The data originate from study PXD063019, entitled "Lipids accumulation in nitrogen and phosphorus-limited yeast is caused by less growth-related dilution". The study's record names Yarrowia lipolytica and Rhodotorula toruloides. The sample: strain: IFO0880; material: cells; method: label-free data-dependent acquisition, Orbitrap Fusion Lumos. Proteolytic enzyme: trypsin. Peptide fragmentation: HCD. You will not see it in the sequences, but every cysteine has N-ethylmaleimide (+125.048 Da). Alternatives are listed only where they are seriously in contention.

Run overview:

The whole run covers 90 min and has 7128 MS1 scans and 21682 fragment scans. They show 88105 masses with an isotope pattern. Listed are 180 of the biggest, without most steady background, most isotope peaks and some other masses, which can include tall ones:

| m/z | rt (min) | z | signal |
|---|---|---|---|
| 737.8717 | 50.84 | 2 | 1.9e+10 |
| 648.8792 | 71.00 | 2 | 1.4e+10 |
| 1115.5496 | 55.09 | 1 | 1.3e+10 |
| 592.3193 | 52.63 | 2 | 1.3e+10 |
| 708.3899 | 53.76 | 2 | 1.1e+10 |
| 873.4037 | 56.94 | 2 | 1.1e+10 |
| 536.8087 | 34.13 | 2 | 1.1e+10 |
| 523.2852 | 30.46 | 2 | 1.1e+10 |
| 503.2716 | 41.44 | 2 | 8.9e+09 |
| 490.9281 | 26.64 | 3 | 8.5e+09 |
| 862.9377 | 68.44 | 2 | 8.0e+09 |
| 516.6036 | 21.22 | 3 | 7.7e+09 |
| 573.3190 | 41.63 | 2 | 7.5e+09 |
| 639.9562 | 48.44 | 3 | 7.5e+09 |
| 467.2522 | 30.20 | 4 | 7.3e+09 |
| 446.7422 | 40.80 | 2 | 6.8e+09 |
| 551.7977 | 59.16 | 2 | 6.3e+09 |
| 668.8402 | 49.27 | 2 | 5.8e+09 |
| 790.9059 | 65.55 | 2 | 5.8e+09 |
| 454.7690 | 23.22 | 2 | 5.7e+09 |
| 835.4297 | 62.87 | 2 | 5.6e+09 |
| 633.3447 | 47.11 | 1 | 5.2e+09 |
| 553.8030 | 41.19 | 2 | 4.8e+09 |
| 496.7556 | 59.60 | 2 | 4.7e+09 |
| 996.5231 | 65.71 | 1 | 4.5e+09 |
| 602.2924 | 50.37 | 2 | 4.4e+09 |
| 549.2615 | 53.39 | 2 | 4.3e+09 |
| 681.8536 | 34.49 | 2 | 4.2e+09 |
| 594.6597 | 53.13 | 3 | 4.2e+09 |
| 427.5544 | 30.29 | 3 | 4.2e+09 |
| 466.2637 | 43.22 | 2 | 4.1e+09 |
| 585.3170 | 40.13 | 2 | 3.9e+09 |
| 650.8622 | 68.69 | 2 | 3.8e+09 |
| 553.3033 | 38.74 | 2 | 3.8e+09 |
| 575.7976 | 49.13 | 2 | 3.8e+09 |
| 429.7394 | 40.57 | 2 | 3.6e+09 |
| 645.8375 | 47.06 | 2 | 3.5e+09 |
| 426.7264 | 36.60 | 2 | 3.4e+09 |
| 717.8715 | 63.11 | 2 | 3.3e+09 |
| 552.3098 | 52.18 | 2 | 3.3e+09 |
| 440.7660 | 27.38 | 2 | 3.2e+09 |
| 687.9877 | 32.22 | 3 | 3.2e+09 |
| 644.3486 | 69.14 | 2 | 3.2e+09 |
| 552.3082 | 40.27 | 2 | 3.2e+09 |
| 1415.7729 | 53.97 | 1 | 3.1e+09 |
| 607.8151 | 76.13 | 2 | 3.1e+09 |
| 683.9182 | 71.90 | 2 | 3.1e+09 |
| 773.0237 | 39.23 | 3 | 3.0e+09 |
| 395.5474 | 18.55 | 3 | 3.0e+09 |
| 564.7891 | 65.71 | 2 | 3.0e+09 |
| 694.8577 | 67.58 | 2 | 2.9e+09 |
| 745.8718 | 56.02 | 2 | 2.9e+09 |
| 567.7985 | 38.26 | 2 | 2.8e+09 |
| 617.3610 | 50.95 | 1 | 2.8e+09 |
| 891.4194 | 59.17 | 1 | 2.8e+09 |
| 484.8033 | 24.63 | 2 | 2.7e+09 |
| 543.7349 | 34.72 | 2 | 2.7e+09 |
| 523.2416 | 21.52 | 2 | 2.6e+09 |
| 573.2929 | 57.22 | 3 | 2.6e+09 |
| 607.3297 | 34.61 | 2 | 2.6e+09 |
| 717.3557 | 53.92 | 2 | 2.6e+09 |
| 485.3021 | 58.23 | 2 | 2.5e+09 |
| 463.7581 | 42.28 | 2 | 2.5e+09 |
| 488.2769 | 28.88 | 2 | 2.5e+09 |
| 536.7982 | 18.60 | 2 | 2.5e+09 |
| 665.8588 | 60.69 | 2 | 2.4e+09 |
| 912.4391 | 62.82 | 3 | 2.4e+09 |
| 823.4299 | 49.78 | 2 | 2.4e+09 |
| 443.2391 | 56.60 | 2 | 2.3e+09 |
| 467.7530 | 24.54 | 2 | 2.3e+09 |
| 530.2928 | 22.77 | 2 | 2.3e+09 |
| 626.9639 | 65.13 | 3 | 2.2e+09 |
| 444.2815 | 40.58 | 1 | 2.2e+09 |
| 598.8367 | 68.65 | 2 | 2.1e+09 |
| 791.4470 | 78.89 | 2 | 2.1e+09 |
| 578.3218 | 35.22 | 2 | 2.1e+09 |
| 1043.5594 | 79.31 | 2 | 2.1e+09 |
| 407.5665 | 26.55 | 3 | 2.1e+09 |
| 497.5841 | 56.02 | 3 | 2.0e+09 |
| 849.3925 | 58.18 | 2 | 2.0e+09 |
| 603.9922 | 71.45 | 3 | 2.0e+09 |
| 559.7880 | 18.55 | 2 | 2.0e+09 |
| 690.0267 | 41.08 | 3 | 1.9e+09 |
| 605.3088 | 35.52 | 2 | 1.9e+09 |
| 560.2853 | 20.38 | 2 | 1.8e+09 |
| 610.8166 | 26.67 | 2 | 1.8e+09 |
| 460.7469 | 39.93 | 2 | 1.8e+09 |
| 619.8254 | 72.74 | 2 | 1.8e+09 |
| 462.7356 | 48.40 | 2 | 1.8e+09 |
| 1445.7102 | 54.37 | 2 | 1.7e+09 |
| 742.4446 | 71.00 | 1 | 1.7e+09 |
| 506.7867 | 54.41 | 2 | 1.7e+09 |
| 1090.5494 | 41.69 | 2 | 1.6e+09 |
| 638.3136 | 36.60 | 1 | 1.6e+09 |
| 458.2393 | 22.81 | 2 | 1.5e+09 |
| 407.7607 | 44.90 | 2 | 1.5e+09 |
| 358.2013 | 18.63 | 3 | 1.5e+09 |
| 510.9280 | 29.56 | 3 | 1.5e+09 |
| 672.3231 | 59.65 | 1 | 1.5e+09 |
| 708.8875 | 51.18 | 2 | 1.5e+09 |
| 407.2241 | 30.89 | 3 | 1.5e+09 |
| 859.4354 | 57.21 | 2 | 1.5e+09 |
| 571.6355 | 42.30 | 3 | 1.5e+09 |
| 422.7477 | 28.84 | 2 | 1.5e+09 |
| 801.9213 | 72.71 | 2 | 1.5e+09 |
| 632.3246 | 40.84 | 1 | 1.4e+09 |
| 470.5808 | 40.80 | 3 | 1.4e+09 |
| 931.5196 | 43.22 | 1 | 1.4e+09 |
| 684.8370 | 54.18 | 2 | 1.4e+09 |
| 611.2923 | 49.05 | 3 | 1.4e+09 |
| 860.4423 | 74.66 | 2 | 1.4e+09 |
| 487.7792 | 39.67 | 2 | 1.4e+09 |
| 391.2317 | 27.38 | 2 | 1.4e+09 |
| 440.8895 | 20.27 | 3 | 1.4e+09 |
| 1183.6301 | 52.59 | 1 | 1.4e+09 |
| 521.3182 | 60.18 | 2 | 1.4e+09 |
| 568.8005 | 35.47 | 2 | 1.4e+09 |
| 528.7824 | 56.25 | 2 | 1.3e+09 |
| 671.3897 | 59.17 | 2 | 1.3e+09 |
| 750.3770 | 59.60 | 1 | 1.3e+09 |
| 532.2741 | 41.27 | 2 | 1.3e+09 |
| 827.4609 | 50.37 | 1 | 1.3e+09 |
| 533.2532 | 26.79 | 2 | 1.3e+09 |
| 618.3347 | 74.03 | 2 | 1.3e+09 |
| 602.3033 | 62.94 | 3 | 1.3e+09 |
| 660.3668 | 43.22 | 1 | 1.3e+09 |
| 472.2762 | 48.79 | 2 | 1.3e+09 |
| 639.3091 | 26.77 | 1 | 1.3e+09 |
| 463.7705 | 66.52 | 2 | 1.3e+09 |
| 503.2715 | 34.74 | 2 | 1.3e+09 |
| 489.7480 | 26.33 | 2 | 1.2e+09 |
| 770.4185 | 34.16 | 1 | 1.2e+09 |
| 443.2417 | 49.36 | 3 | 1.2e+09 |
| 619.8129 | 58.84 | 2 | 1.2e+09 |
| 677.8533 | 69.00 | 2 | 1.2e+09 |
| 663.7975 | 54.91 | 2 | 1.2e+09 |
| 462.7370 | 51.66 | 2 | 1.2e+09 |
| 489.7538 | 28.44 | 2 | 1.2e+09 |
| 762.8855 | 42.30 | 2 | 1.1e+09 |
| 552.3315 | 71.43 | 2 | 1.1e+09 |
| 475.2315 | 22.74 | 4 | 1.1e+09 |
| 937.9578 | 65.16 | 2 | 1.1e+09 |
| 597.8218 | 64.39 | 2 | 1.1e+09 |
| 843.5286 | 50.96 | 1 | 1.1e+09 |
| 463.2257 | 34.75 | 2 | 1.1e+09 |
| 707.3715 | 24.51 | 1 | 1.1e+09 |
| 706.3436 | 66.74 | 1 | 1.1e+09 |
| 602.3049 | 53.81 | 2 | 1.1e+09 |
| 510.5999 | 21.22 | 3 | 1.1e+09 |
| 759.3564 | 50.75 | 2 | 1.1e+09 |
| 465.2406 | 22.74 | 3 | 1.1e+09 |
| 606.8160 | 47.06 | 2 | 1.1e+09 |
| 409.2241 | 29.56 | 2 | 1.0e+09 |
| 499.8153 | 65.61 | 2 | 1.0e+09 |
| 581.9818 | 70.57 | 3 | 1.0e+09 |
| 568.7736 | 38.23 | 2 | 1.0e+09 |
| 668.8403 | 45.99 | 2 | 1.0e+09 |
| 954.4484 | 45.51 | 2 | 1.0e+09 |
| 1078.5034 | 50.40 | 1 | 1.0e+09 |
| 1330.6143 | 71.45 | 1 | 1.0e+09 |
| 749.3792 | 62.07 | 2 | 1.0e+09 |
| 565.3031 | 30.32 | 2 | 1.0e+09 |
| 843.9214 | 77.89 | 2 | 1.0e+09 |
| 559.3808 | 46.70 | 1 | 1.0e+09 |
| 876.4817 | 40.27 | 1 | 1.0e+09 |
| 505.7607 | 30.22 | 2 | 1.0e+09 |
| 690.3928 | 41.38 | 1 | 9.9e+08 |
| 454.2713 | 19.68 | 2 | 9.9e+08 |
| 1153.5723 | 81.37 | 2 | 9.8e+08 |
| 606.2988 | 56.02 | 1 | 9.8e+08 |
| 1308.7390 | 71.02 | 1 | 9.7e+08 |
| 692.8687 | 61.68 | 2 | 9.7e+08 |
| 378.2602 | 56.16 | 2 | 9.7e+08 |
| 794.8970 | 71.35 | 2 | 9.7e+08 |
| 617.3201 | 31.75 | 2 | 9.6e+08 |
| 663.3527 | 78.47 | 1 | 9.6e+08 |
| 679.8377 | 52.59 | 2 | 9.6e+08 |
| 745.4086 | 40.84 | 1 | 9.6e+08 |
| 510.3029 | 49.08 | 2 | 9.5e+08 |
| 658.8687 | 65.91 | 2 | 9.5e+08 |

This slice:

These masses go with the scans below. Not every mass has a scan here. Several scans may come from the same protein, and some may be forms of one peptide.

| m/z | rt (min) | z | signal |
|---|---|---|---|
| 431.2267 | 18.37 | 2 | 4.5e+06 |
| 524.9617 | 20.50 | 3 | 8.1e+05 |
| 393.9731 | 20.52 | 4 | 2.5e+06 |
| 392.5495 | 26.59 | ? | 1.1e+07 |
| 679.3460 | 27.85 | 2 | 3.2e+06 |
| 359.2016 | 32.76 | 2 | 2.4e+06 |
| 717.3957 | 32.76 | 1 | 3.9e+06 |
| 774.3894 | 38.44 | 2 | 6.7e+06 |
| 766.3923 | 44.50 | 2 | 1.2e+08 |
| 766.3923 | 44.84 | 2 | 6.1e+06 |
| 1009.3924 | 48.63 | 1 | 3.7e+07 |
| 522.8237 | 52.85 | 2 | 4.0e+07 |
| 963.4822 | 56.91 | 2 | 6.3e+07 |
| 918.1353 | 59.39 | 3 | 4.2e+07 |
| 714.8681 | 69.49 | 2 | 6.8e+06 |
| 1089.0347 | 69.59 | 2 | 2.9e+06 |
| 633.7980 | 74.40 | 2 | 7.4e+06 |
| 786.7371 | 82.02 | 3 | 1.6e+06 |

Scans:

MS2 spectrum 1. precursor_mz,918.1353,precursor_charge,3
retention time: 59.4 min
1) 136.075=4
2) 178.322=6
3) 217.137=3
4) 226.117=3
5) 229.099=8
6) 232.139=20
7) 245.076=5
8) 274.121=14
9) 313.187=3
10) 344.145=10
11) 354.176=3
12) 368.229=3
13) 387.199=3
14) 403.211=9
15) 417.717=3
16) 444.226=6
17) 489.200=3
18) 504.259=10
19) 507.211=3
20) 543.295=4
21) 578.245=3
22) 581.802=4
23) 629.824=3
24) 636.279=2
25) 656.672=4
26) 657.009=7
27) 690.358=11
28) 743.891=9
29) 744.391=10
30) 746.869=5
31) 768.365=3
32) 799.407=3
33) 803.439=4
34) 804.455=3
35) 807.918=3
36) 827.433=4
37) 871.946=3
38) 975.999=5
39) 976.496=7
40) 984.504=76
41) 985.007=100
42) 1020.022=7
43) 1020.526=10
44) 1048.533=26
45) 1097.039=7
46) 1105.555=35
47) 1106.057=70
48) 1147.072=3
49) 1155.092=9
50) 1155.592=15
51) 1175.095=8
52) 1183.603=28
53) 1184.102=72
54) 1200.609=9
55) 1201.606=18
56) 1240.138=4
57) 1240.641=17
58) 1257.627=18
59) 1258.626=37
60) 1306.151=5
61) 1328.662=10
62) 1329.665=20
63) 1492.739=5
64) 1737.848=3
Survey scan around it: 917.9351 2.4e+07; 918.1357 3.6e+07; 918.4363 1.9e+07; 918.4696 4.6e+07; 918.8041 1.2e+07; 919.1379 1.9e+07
Peak assignments: int. GAP 226.117, y2+ 232.139, b3+ 274.121, int. PQQ 354.176, y7++ 417.717, b5+ 444.226, b6+ 543.295, y11++ 581.802, y14++ 743.891, y14++ iso1 744.391, b9-NH3+ 768.365, y15-NH3++ 799.407, y15++ 807.918, y16++ 871.946, y18-NH3++ 975.999, y18-NH3++ iso1 976.496, y18++ 984.504, y18++ iso1 985.007, y19++ 1020.022, y19++ iso1 1020.526, y20++ 1048.533, y21-NH3++ 1097.039, y21++ 1105.555, y21++ iso1 1106.057, b23++ 1155.092, b23++ iso1 1155.592, y23-NH3++ 1175.095, y23++ 1183.603, y23++ iso1 1184.102, y24++ 1240.138
Sequence: AAMLGVNGAPQQQPQVATGVSFRPDGR 0.99
From: Transcription elongation factor SPT5 (FGENESH: predicted gene_1.697, A0A0K3CCG1)

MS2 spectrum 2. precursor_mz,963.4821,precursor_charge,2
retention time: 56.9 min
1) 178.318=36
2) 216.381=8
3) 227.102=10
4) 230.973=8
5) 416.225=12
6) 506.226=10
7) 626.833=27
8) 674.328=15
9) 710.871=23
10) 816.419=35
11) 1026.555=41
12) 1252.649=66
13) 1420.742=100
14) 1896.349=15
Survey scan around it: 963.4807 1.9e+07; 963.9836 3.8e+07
Peak assignments: int. EP 227.102, y4+ 416.225, b5+ 506.226, y12++ 626.833, y14++ 710.871, y8+ 816.419, y10+ 1026.555, y12+ 1252.649, y14+ 1420.742
Sequence: GTAFEPAPEPLPTTTPSGR 0.90
From: ribonuclease Z (AAT19DRAFT_9446, A0A2T0A267)

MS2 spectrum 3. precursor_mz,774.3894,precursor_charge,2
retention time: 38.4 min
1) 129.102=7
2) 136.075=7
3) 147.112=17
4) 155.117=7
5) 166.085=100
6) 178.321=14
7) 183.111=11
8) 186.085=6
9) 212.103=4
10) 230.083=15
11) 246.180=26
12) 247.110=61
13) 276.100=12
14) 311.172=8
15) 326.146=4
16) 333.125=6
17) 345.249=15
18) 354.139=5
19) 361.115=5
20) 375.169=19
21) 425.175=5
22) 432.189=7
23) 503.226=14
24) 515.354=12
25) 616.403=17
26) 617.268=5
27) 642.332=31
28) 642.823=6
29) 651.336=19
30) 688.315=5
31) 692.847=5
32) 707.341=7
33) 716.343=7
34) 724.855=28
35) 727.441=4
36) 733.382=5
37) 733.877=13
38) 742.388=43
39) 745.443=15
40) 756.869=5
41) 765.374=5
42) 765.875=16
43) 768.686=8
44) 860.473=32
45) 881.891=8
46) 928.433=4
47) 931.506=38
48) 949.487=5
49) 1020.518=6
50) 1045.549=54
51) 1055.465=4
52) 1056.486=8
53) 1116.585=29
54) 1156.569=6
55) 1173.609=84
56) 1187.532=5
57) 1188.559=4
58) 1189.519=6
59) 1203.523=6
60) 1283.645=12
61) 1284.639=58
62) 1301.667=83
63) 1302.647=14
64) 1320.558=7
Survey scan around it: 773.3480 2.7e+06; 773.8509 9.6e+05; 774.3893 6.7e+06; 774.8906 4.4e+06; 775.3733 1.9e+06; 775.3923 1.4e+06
Peak assignments: y1-H2O+ 129.102, y1+ 147.112, b2-CH4SO+ 183.111, int. QG 186.085, y2+ 246.180, b2+ 247.110, int. M[+15.9949]Q 276.100, b3-CH4SO+ 311.172, y3+ 345.249, b3+ 375.169, b4+ 432.189, b5+ 503.226, y5+ 515.354, y6+ 616.403, b6+ 617.268, y13-H2O++ 642.332, y13-NH3++ 642.823, y13++ 651.336, y14-NH3++ 716.343, y14++ 724.855, precursor-CH4SO++ 742.388, y7+ 745.443, precursor-NH3++ 765.875, y8+ 860.473, y9+ 931.506, y10+ 1045.549, y11+ 1116.585, y12+ 1173.609, b12+ 1203.523, y13-H2O+ 1283.645, y13-NH3+ 1284.639, y13+ 1301.667
Sequence: VM[+15.9949]QGANADETGLVVK 0.99
From: Transcription elongation factor SPT5 (FGENESH: predicted gene_1.697, A0A0K3CCG1)

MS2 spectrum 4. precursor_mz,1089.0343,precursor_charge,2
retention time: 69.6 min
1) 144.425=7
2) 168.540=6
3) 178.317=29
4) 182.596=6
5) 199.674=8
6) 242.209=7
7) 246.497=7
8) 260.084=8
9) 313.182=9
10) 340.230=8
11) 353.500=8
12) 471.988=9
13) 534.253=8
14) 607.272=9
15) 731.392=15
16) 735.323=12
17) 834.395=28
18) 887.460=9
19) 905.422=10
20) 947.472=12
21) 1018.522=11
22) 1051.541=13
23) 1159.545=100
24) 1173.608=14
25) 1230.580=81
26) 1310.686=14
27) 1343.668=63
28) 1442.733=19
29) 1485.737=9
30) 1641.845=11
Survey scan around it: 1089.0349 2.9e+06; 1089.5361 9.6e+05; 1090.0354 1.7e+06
Peak assignments: b6+ 607.272, y7+ 731.392, b7+ 735.323, b8+ 834.395, b9+ 947.472, b10+ 1018.522, y11+ 1159.545, y12+ 1230.580, y13+ 1343.668, y14+ 1442.733, y16+ 1641.845
Sequence: YSGDLAQVIAPSEN[+0.9840]GDEIAVK 0.85
From: Transcription elongation factor SPT5 (FGENESH: predicted gene_1.697, A0A0K3CCG1)

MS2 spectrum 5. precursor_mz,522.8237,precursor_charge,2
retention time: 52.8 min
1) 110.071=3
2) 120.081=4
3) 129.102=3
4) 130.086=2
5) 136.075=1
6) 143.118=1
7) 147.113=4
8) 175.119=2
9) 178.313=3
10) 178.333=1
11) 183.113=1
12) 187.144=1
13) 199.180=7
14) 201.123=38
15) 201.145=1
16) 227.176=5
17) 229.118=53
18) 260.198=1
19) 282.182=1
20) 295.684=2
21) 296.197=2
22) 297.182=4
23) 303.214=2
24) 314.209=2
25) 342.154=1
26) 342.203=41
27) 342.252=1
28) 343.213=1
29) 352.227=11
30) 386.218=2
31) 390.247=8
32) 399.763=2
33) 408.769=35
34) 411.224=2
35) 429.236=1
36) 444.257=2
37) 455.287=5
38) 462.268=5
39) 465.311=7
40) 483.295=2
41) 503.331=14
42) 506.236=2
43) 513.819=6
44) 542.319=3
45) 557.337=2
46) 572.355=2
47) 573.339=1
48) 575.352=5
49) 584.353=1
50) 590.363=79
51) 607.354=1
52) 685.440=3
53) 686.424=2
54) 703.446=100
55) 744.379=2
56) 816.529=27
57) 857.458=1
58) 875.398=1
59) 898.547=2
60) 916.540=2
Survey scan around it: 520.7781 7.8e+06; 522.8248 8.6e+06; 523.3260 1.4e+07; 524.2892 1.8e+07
Peak assignments: y1-H2O+ 129.102, y1-NH3+ 130.086, y1+ 147.113, int. LI-CO 199.180, a2+ 201.123, int. LI 227.176, b2+ 229.118, y5++ 295.684, y2+ 303.214, a3+ 314.209, b3+ 342.203, y6++ 352.227, y3+ 390.247, y7-H2O++ 399.763, y7++ 408.769, int. SISR 444.257, b4+ 455.287, y8++ 465.311, y4+ 503.331, precursor-H2O++ 513.819, b5+ 542.319, y5-H2O+ 572.355, y5-NH3+ 573.339, y5+ 590.363, y6-H2O+ 685.440, y6-NH3+ 686.424, y6+ 703.446, y7+ 816.529
Sequence: DLILSISRK 0.99
From: Transcription elongation factor SPT5 (FGENESH: predicted gene_1.697, A0A0K3CCG1)

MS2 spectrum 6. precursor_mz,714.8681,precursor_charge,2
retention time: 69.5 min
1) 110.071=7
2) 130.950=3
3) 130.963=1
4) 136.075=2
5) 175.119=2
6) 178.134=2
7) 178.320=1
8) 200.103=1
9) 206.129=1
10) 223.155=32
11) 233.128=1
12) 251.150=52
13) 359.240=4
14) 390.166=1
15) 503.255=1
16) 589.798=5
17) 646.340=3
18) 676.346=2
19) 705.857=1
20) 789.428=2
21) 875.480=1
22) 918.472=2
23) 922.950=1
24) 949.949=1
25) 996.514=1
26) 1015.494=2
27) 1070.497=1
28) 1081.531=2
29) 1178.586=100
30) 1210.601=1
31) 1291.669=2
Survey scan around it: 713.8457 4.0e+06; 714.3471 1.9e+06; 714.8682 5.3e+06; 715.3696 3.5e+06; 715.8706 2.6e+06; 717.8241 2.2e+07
Peak assignments: imm H 110.071, imm Y 136.075, y1+ 175.119, a2+ 223.155, b2+ 251.150, y3+ 359.240, int. PYE 390.166, y10++ 589.798, y11++ 646.340, y6+ 676.346, precursor-H2O++ 705.857, y7+ 789.428, y8+ 918.472, b9+ 1070.497, y9+ 1081.531, y10+ 1178.586, y11+ 1291.669
Sequence: HLPYELAMDLAR 0.99
From: von Willebrand factor, type A domain containing protein (AAT19DRAFT_10653, A0A2S9ZZF7)

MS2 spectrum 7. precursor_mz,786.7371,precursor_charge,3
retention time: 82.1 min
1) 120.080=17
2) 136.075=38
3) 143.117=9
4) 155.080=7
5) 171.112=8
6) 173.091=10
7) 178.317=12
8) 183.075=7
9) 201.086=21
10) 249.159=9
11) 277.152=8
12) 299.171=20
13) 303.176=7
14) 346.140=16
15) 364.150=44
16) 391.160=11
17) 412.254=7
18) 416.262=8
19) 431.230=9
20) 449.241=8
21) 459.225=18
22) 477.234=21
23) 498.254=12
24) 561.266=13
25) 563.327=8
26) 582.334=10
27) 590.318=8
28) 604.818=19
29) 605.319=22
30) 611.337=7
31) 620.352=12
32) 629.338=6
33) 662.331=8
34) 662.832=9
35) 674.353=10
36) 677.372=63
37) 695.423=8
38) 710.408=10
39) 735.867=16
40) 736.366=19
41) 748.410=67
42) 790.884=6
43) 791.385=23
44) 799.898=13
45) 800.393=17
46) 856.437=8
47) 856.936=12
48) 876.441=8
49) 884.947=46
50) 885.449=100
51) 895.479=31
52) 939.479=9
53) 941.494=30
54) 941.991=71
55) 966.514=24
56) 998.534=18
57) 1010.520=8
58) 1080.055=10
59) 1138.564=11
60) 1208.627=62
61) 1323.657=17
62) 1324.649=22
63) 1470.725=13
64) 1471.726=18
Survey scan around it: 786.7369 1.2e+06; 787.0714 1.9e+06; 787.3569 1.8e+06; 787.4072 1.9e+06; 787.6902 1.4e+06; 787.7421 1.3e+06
Peak assignments: imm F 120.080, imm Y 136.075, int. LG-CO 143.117, int. LG 171.112, a2+ 173.091, b2-H2O+ 183.075, b2+ 201.086, int. YL-CO 249.159, int. YL 277.152, int. GLQ 299.171, b3-H2O+ 346.140, b3+ 364.150, int. QFD 391.160, int. LGLQ 412.254, a4+ 449.241, b4-H2O+ 459.225, b4+ 477.234, y5+ 582.334, b5+ 590.318, y11++ 604.818, y11++ iso1 605.319, b6-H2O+ 629.338, y12++ 662.331, y12++ iso1 662.832, y6+ 695.423, y13++ 735.867, y13++ iso1 736.366, y14-H2O++ 790.884, y14-NH3++ 791.385, y14++ 799.898, y14++ iso1 800.393, y15++ 856.437, y15++ iso1 856.936, y16-NH3++ 876.441, y16++ 884.947, y8+ 939.479, y17++ 941.494, y9+ 1010.520, y11+ 1208.627, y12+ 1323.657, y12+ iso1 1324.649, y13+ 1470.725, y13+ iso1 1471.726
Sequence: EAYLLGLQFDPTAEDLHQAVK 0.99
From: Uncharacterized protein (FGENESH: predicted gene_8.488, A0A0K3CJF7)

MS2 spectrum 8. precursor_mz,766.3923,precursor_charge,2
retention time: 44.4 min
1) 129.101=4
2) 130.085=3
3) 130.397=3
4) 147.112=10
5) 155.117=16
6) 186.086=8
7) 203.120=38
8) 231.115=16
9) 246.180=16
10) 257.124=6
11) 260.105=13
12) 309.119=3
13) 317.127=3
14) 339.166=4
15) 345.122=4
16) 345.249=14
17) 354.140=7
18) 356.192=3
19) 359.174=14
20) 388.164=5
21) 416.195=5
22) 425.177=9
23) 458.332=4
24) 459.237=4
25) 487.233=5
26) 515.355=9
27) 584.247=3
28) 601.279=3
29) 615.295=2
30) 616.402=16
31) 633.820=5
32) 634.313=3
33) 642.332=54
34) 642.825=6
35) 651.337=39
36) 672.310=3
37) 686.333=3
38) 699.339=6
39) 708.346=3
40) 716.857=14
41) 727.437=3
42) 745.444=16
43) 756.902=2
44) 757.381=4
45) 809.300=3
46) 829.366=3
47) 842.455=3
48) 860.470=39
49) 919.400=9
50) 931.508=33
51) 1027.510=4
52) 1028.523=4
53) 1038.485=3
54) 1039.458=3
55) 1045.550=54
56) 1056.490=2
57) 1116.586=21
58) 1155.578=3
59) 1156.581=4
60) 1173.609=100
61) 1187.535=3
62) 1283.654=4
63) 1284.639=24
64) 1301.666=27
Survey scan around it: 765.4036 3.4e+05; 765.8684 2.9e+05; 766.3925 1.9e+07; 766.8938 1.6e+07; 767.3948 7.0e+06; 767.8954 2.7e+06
Relative to scan 3, this peptide measures about 15.99 Da lighter. The peaks in common include scan 3's y7+, y8+, y9+, y10+, y11+, y12+, y13+ and y13++. Moved by the same mass: that scan's b2+ to 231.115, b3+ to 359.174, b4+ to 416.195, b5+ to 487.233, b6+ to 601.279.
Peak assignments: y1-H2O+ 129.101, y1-NH3+ 130.085, y1+ 147.112, int. QG 186.086, a2+ 203.120, b2+ 231.115, y2+ 246.180, int. QGA 257.124, int. MQ 260.105, int. MQG 317.127, y3+ 345.249, b3+ 359.174, int. MQGA 388.164, b4+ 416.195, y4+ 458.332, a5+ 459.237, b5+ 487.233, y5+ 515.355, b6-NH3+ 584.247, b6+ 601.279, y6+ 616.402, y13-H2O++ 642.332, y13-NH3++ 642.825, y13++ 651.337, b7+ 672.310, y14-NH3++ 708.346, y14++ 716.857, y7-H2O+ 727.437, y7+ 745.444, precursor-H2O++ 757.381, y8-H2O+ 842.455, y8+ 860.470, y9+ 931.508, y10-NH3+ 1028.523, y10+ 1045.550, y11+ 1116.586, y12-NH3+ 1156.581, y12+ 1173.609, b12+ 1187.535, y13-H2O+ 1283.654, y13-NH3+ 1284.639, y13+ 1301.666
Sequence: VMQGANADETGLVVK 0.99
From: Transcription elongation factor SPT5 (FGENESH: predicted gene_1.697, A0A0K3CCG1)

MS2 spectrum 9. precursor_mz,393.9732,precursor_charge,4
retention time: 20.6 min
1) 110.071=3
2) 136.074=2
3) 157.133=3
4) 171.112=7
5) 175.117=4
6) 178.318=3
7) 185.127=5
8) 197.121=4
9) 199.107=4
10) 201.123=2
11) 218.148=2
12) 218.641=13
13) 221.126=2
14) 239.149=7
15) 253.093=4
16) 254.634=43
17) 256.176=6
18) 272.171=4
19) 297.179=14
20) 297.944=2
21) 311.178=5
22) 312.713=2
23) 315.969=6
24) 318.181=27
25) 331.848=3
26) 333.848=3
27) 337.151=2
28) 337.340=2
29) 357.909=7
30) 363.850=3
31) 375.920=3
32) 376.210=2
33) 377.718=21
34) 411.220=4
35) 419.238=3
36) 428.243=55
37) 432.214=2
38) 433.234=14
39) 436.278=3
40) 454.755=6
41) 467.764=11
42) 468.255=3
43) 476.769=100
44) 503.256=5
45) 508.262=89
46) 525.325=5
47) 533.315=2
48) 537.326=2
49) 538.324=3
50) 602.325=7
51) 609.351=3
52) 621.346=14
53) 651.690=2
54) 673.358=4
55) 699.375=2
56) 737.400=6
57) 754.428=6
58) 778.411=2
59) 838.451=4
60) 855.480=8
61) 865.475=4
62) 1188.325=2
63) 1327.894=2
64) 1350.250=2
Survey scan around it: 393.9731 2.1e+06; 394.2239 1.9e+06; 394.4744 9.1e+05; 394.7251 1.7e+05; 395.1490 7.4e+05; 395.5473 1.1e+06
Peak assignments: imm H 110.071, int. PT-CO 171.112, y1+ 175.117, b3++ 197.121, int. PT 199.107, b2-NH3+ 239.149, int. HD 253.093, b4++ 254.634, b2+ 256.176, y2+ 272.171, b5++ 311.178, y9+++ 318.181, b3-NH3+ 376.210, y7++ 377.718, y8-H2O++ 419.238, y8++ 428.243, y9-H2O++ 467.764, y9-NH3++ 468.255, y9++ 476.769, b4+ 508.262, y4+ 525.325, y10++ 533.315, y5-NH3+ 609.351, b5+ 621.346, y13++ 737.400, y7+ 754.428, y8-NH3+ 838.451, y8+ 855.480
Sequence: VRHDIPTGATPRPR 0.99
From: BY PROTMAP: gi|472580417|gb|EMS18221.1| kinesin family member 11 [Rhodosporidium toruloides NP11] gi|647403675|emb|CDR49759.1| RHTO0S32e00254g1_1 [Rhodosporidium toruloides] (FGENESH: predicted gene_16.23, A0A0K3CV08)

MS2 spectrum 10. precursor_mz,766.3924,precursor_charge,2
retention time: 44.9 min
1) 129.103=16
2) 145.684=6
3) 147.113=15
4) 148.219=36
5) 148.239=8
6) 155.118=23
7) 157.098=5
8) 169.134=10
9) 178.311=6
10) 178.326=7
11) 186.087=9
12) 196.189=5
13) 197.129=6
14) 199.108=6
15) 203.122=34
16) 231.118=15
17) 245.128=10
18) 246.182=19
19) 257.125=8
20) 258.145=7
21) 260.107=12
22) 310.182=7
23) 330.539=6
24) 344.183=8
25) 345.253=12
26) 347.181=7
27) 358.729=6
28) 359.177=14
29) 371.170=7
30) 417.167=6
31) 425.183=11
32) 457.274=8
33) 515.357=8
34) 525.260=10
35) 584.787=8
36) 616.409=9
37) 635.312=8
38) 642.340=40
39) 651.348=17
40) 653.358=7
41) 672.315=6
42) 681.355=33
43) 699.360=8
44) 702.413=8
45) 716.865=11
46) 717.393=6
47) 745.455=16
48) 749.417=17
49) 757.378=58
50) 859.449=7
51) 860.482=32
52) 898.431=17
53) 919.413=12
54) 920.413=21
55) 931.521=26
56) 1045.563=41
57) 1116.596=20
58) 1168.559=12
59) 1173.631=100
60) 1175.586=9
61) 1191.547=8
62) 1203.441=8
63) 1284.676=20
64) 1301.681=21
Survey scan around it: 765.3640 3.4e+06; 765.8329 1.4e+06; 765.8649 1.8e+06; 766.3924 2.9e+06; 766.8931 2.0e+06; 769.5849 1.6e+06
Same precursor as scan 8. Shared peaks include scan 8's y8+, y9+, y10+, y11+, y12+, y13+, y13++ and y14++.
Peak assignments: y1-H2O+ 129.103, y1+ 147.113, int. QG 186.087, a2+ 203.122, b2+ 231.118, y2+ 246.182, int. QGA 257.125, int. MQ 260.107, y3+ 345.253, b3+ 359.177, int. QGAN 371.170, int. ADET 417.167, y5+ 515.357, y6+ 616.409, y13-H2O++ 642.340, y13++ 651.348, b7+ 672.315, y14++ 716.865, y7+ 745.455, y8+ 860.482, y9+ 931.521, y10+ 1045.563, y11+ 1116.596, y12+ 1173.631, y13-NH3+ 1284.676, y13+ 1301.681
Sequence: VMQGANADETGLVVK 0.99
From: Transcription elongation factor SPT5 (FGENESH: predicted gene_1.697, A0A0K3CCG1)

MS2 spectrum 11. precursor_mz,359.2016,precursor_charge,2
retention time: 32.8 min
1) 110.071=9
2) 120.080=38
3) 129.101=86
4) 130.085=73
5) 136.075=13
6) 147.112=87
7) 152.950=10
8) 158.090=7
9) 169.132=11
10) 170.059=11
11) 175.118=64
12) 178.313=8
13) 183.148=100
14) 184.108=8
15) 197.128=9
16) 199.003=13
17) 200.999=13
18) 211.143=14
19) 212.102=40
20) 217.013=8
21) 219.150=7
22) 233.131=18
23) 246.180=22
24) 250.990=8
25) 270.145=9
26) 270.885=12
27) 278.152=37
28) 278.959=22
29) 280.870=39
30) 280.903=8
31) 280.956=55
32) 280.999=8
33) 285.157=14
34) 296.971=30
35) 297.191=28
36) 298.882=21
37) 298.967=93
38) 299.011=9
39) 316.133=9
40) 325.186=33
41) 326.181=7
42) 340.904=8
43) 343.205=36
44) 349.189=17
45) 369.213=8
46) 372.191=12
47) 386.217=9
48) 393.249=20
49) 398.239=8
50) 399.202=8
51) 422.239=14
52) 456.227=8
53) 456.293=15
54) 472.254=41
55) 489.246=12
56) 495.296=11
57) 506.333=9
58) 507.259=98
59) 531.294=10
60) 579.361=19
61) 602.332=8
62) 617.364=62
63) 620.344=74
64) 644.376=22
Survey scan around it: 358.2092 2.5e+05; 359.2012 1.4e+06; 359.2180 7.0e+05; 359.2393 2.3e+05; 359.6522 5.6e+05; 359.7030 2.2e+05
Peak assignments: y1-H2O+ 129.101, y1-NH3+ 130.085, y1+ 147.112, a2+ 183.148, b2+ 211.143, y2+ 278.152, y3+ 349.189, b4+ 369.213, b5-H2O+ 422.239, y5-H2O+ 489.246, y5+ 507.259, y6-H2O+ 602.332, y6+ 620.344
Sequence: PLGTAMK 0.98
From: von Willebrand factor, type A domain containing protein (AAT19DRAFT_10653, A0A2S9ZZF7)

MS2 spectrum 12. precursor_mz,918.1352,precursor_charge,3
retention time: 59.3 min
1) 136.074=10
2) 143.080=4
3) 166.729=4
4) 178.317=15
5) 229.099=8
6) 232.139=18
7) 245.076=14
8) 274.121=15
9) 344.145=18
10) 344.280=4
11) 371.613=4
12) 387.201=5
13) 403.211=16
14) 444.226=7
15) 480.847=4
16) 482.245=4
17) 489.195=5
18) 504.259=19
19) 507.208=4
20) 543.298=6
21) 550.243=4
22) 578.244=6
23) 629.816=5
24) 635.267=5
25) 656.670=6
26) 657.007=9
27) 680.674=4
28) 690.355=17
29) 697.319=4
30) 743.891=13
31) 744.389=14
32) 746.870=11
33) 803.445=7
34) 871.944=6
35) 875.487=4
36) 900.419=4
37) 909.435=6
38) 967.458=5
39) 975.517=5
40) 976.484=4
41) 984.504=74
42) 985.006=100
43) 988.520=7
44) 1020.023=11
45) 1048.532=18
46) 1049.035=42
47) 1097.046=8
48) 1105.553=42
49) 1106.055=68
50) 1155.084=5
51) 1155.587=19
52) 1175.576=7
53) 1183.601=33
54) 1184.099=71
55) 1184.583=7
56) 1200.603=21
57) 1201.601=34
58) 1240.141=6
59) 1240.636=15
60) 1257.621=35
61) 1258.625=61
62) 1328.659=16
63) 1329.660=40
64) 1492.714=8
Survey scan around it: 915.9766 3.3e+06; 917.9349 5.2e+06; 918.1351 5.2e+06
The same precursor as scan 1 and at about the same time. The peaks in common include that scan's y14++, y16++, y18++, y19++, y20++, y21++, y23++ and y24++.
Peak assignments: b2+ 143.080, y2+ 232.139, b3+ 274.121, b4+ 387.201, b5+ 444.226, b6+ 543.298, y14++ 743.891, y14++ iso1 744.389, y16++ 871.944, y18++ 984.504, y18++ iso1 985.006, y19++ 1020.023, y20++ 1048.532, y20++ iso1 1049.035, y21-NH3++ 1097.046, y21++ 1105.553, y21++ iso1 1106.055, b23++ 1155.084, y23++ 1183.601, y23++ iso1 1184.099, y24++ 1240.141, y24++ iso1 1240.636
Sequence: AAMLGVNGAPQQQPQVATGVSFRPDGR 0.90
From: Transcription elongation factor SPT5 (FGENESH: predicted gene_1.697, A0A0K3CCG1)

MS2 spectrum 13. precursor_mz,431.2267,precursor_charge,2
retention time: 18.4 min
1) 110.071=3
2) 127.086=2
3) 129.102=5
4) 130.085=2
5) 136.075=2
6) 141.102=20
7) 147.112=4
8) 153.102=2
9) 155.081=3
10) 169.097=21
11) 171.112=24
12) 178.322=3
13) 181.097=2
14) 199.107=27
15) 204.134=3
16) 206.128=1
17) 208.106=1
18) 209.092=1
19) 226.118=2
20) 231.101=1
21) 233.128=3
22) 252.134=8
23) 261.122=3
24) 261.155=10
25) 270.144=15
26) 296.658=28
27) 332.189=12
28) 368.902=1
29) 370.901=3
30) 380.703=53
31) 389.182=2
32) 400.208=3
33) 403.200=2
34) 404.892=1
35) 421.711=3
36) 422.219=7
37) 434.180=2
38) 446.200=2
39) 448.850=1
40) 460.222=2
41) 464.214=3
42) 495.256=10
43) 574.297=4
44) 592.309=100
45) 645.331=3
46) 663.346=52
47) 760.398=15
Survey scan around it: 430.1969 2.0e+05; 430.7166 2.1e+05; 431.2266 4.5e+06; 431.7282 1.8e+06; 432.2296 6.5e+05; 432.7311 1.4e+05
Peak assignments: y1-H2O+ 129.102, y1-NH3+ 130.085, imm Y 136.075, int. PA-CO 141.102, y1+ 147.112, int. PA 169.097, a2+ 171.112, b2-H2O+ 181.097, b2+ 199.107, y2+ 204.134, int. PY-CO 233.128, b3-H2O+ 252.134, int. PY 261.122, y3+ 261.155, b3+ 270.144, y6++ 296.658, y4+ 332.189, y8++ 380.703, int. PYAG 389.182, int. APYA 403.200, precursor-H2O++ 422.219, int. PYAGG 446.200, y5+ 495.256, y6+ 592.309, y7+ 663.346, y8+ 760.398
Sequence: TPAPYAGGK 0.99
From: Transcription elongation factor SPT5 (FGENESH: predicted gene_1.697, A0A0K3CCG1)

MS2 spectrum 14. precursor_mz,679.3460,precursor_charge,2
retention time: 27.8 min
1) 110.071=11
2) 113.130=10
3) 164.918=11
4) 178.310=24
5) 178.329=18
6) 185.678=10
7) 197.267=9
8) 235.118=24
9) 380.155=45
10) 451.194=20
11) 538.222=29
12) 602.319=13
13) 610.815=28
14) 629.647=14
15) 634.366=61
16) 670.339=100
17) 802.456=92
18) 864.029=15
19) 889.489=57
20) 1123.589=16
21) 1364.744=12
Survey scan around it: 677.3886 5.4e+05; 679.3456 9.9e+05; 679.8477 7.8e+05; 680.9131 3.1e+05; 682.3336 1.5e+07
Peak assignments: b4-H2O+ 380.155, b5-H2O+ 451.194, b6-H2O+ 538.222, y6+ 634.366, precursor-H2O++ 670.339, y8+ 802.456, y9+ 889.489
Sequence: EPNGASPAPPPAPR 0.60
From: MYST-type HAT domain-containing protein (FGENESH: predicted gene_14.65, A0A0K3CLX1), if the peptide is right

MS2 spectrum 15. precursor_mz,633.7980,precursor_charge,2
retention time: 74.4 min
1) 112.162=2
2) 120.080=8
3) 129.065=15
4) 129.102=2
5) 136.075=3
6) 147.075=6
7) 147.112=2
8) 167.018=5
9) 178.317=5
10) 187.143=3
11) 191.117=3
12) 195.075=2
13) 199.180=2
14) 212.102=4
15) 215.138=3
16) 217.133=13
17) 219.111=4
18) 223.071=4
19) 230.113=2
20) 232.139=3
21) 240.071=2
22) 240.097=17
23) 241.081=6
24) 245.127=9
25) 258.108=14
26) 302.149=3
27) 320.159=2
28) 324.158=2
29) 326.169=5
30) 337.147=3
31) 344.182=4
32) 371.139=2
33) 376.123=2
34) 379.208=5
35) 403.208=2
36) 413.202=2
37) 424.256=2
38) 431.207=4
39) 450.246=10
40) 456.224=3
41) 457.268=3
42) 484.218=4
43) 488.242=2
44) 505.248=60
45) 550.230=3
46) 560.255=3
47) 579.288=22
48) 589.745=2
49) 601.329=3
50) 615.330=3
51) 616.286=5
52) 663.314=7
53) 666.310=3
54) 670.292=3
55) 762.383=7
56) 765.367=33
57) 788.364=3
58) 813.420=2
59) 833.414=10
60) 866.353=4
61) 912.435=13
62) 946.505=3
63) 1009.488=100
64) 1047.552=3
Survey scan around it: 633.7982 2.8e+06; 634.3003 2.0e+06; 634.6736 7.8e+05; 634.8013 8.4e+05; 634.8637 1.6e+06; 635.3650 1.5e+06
Peak assignments: imm F 120.080, int. AF-CO 191.117, int. PF-CO 217.133, int. AF 219.111, a2+ 230.113, y2+ 232.139, b2-H2O+ 240.097, b2-NH3+ 241.081, int. PF 245.127, b2+ 258.108, b3-H2O+ 337.147, y3+ 379.208, int. PFW 431.207, y4+ 450.246, b4-H2O+ 484.218, y8++ 505.248, y5+ 579.288, b5-H2O+ 670.292, y6+ 765.367, y7+ 912.435, y8+ 1009.488
Sequence: EQPFWEAFGR 0.99
From: Putative methyltransferase-domain containing protein (AAT19DRAFT_12933, A0A2T0AD24)

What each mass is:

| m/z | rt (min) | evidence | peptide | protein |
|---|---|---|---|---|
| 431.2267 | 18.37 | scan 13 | TPAPYAGGK | Transcription elongation factor SPT5 (A0A0K3CCG1) |
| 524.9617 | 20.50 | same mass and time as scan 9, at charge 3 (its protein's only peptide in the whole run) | VRHDIPTGATPRPR | BY PROTMAP: gi|472580417|gb|EMS18221.1| kinesin family member 11 [Rhodosporidium toruloides NP11] gi|647403675|emb|CDR49759.1| RHTO0S32e00254g1_1 [Rhodosporidium toruloides] (A0A0K3CV08) (rests on one peptide) |
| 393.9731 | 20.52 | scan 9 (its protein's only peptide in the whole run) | VRHDIPTGATPRPR | BY PROTMAP: gi|472580417|gb|EMS18221.1| kinesin family member 11 [Rhodosporidium toruloides NP11] gi|647403675|emb|CDR49759.1| RHTO0S32e00254g1_1 [Rhodosporidium toruloides] (A0A0K3CV08) (rests on one peptide) |
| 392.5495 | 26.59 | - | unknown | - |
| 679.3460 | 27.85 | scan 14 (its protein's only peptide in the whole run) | EPNGASPAPPPAPR (uncertain) | MYST-type HAT domain-containing protein (A0A0K3CLX1), if the peptide is right (rests on one peptide) |
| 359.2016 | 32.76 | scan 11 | PLGTAMK | von Willebrand factor, type A domain containing protein (A0A2S9ZZF7) |
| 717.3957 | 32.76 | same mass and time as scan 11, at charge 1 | PLGTAMK | von Willebrand factor, type A domain containing protein (A0A2S9ZZF7) |
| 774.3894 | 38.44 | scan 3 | VM[+15.9949]QGANADETGLVVK | Transcription elongation factor SPT5 (A0A0K3CCG1) |
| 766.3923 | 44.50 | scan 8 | VMQGANADETGLVVK | Transcription elongation factor SPT5 (A0A0K3CCG1) |
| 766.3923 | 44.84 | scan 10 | VMQGANADETGLVVK | Transcription elongation factor SPT5 (A0A0K3CCG1) |
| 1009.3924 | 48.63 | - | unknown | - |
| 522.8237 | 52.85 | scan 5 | DLILSISRK | Transcription elongation factor SPT5 (A0A0K3CCG1) |
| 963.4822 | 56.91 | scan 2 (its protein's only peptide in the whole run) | GTAFEPAPEPLPTTTPSGR | ribonuclease Z (A0A2T0A267) (rests on one peptide) |
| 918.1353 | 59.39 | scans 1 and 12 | AAMLGVNGAPQQQPQVATGVSFRPDGR | Transcription elongation factor SPT5 (A0A0K3CCG1) |
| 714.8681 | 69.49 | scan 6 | HLPYELAMDLAR | von Willebrand factor, type A domain containing protein (A0A2S9ZZF7) |
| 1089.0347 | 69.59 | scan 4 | YSGDLAQVIAPSEN[+0.9840]GDEIAVK | Transcription elongation factor SPT5 (A0A0K3CCG1) |
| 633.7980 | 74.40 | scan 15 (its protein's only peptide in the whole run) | EQPFWEAFGR | Putative methyltransferase-domain containing protein (A0A2T0AD24) (rests on one peptide) |
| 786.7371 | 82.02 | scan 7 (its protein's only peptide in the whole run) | EAYLLGLQFDPTAEDLHQAVK | Uncharacterized protein (A0A0K3CJF7) (rests on one peptide) |

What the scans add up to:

- Scans 1, 3, 4, 5, 8, 10, 12 and 13: 5 peptides of Transcription elongation factor SPT5 (FGENESH: predicted gene_1.697, A0A0K3CCG1). These scans cover residues 253-261, 350-370, 562-576, 757-783 and 908-916 of its 1315 residues.
- Scans 6 and 11: 2 peptides of von Willebrand factor, type A domain containing protein (AAT19DRAFT_10653, A0A2S9ZZF7). These scans cover residues 88-99 and 180-186 of its 349 residues.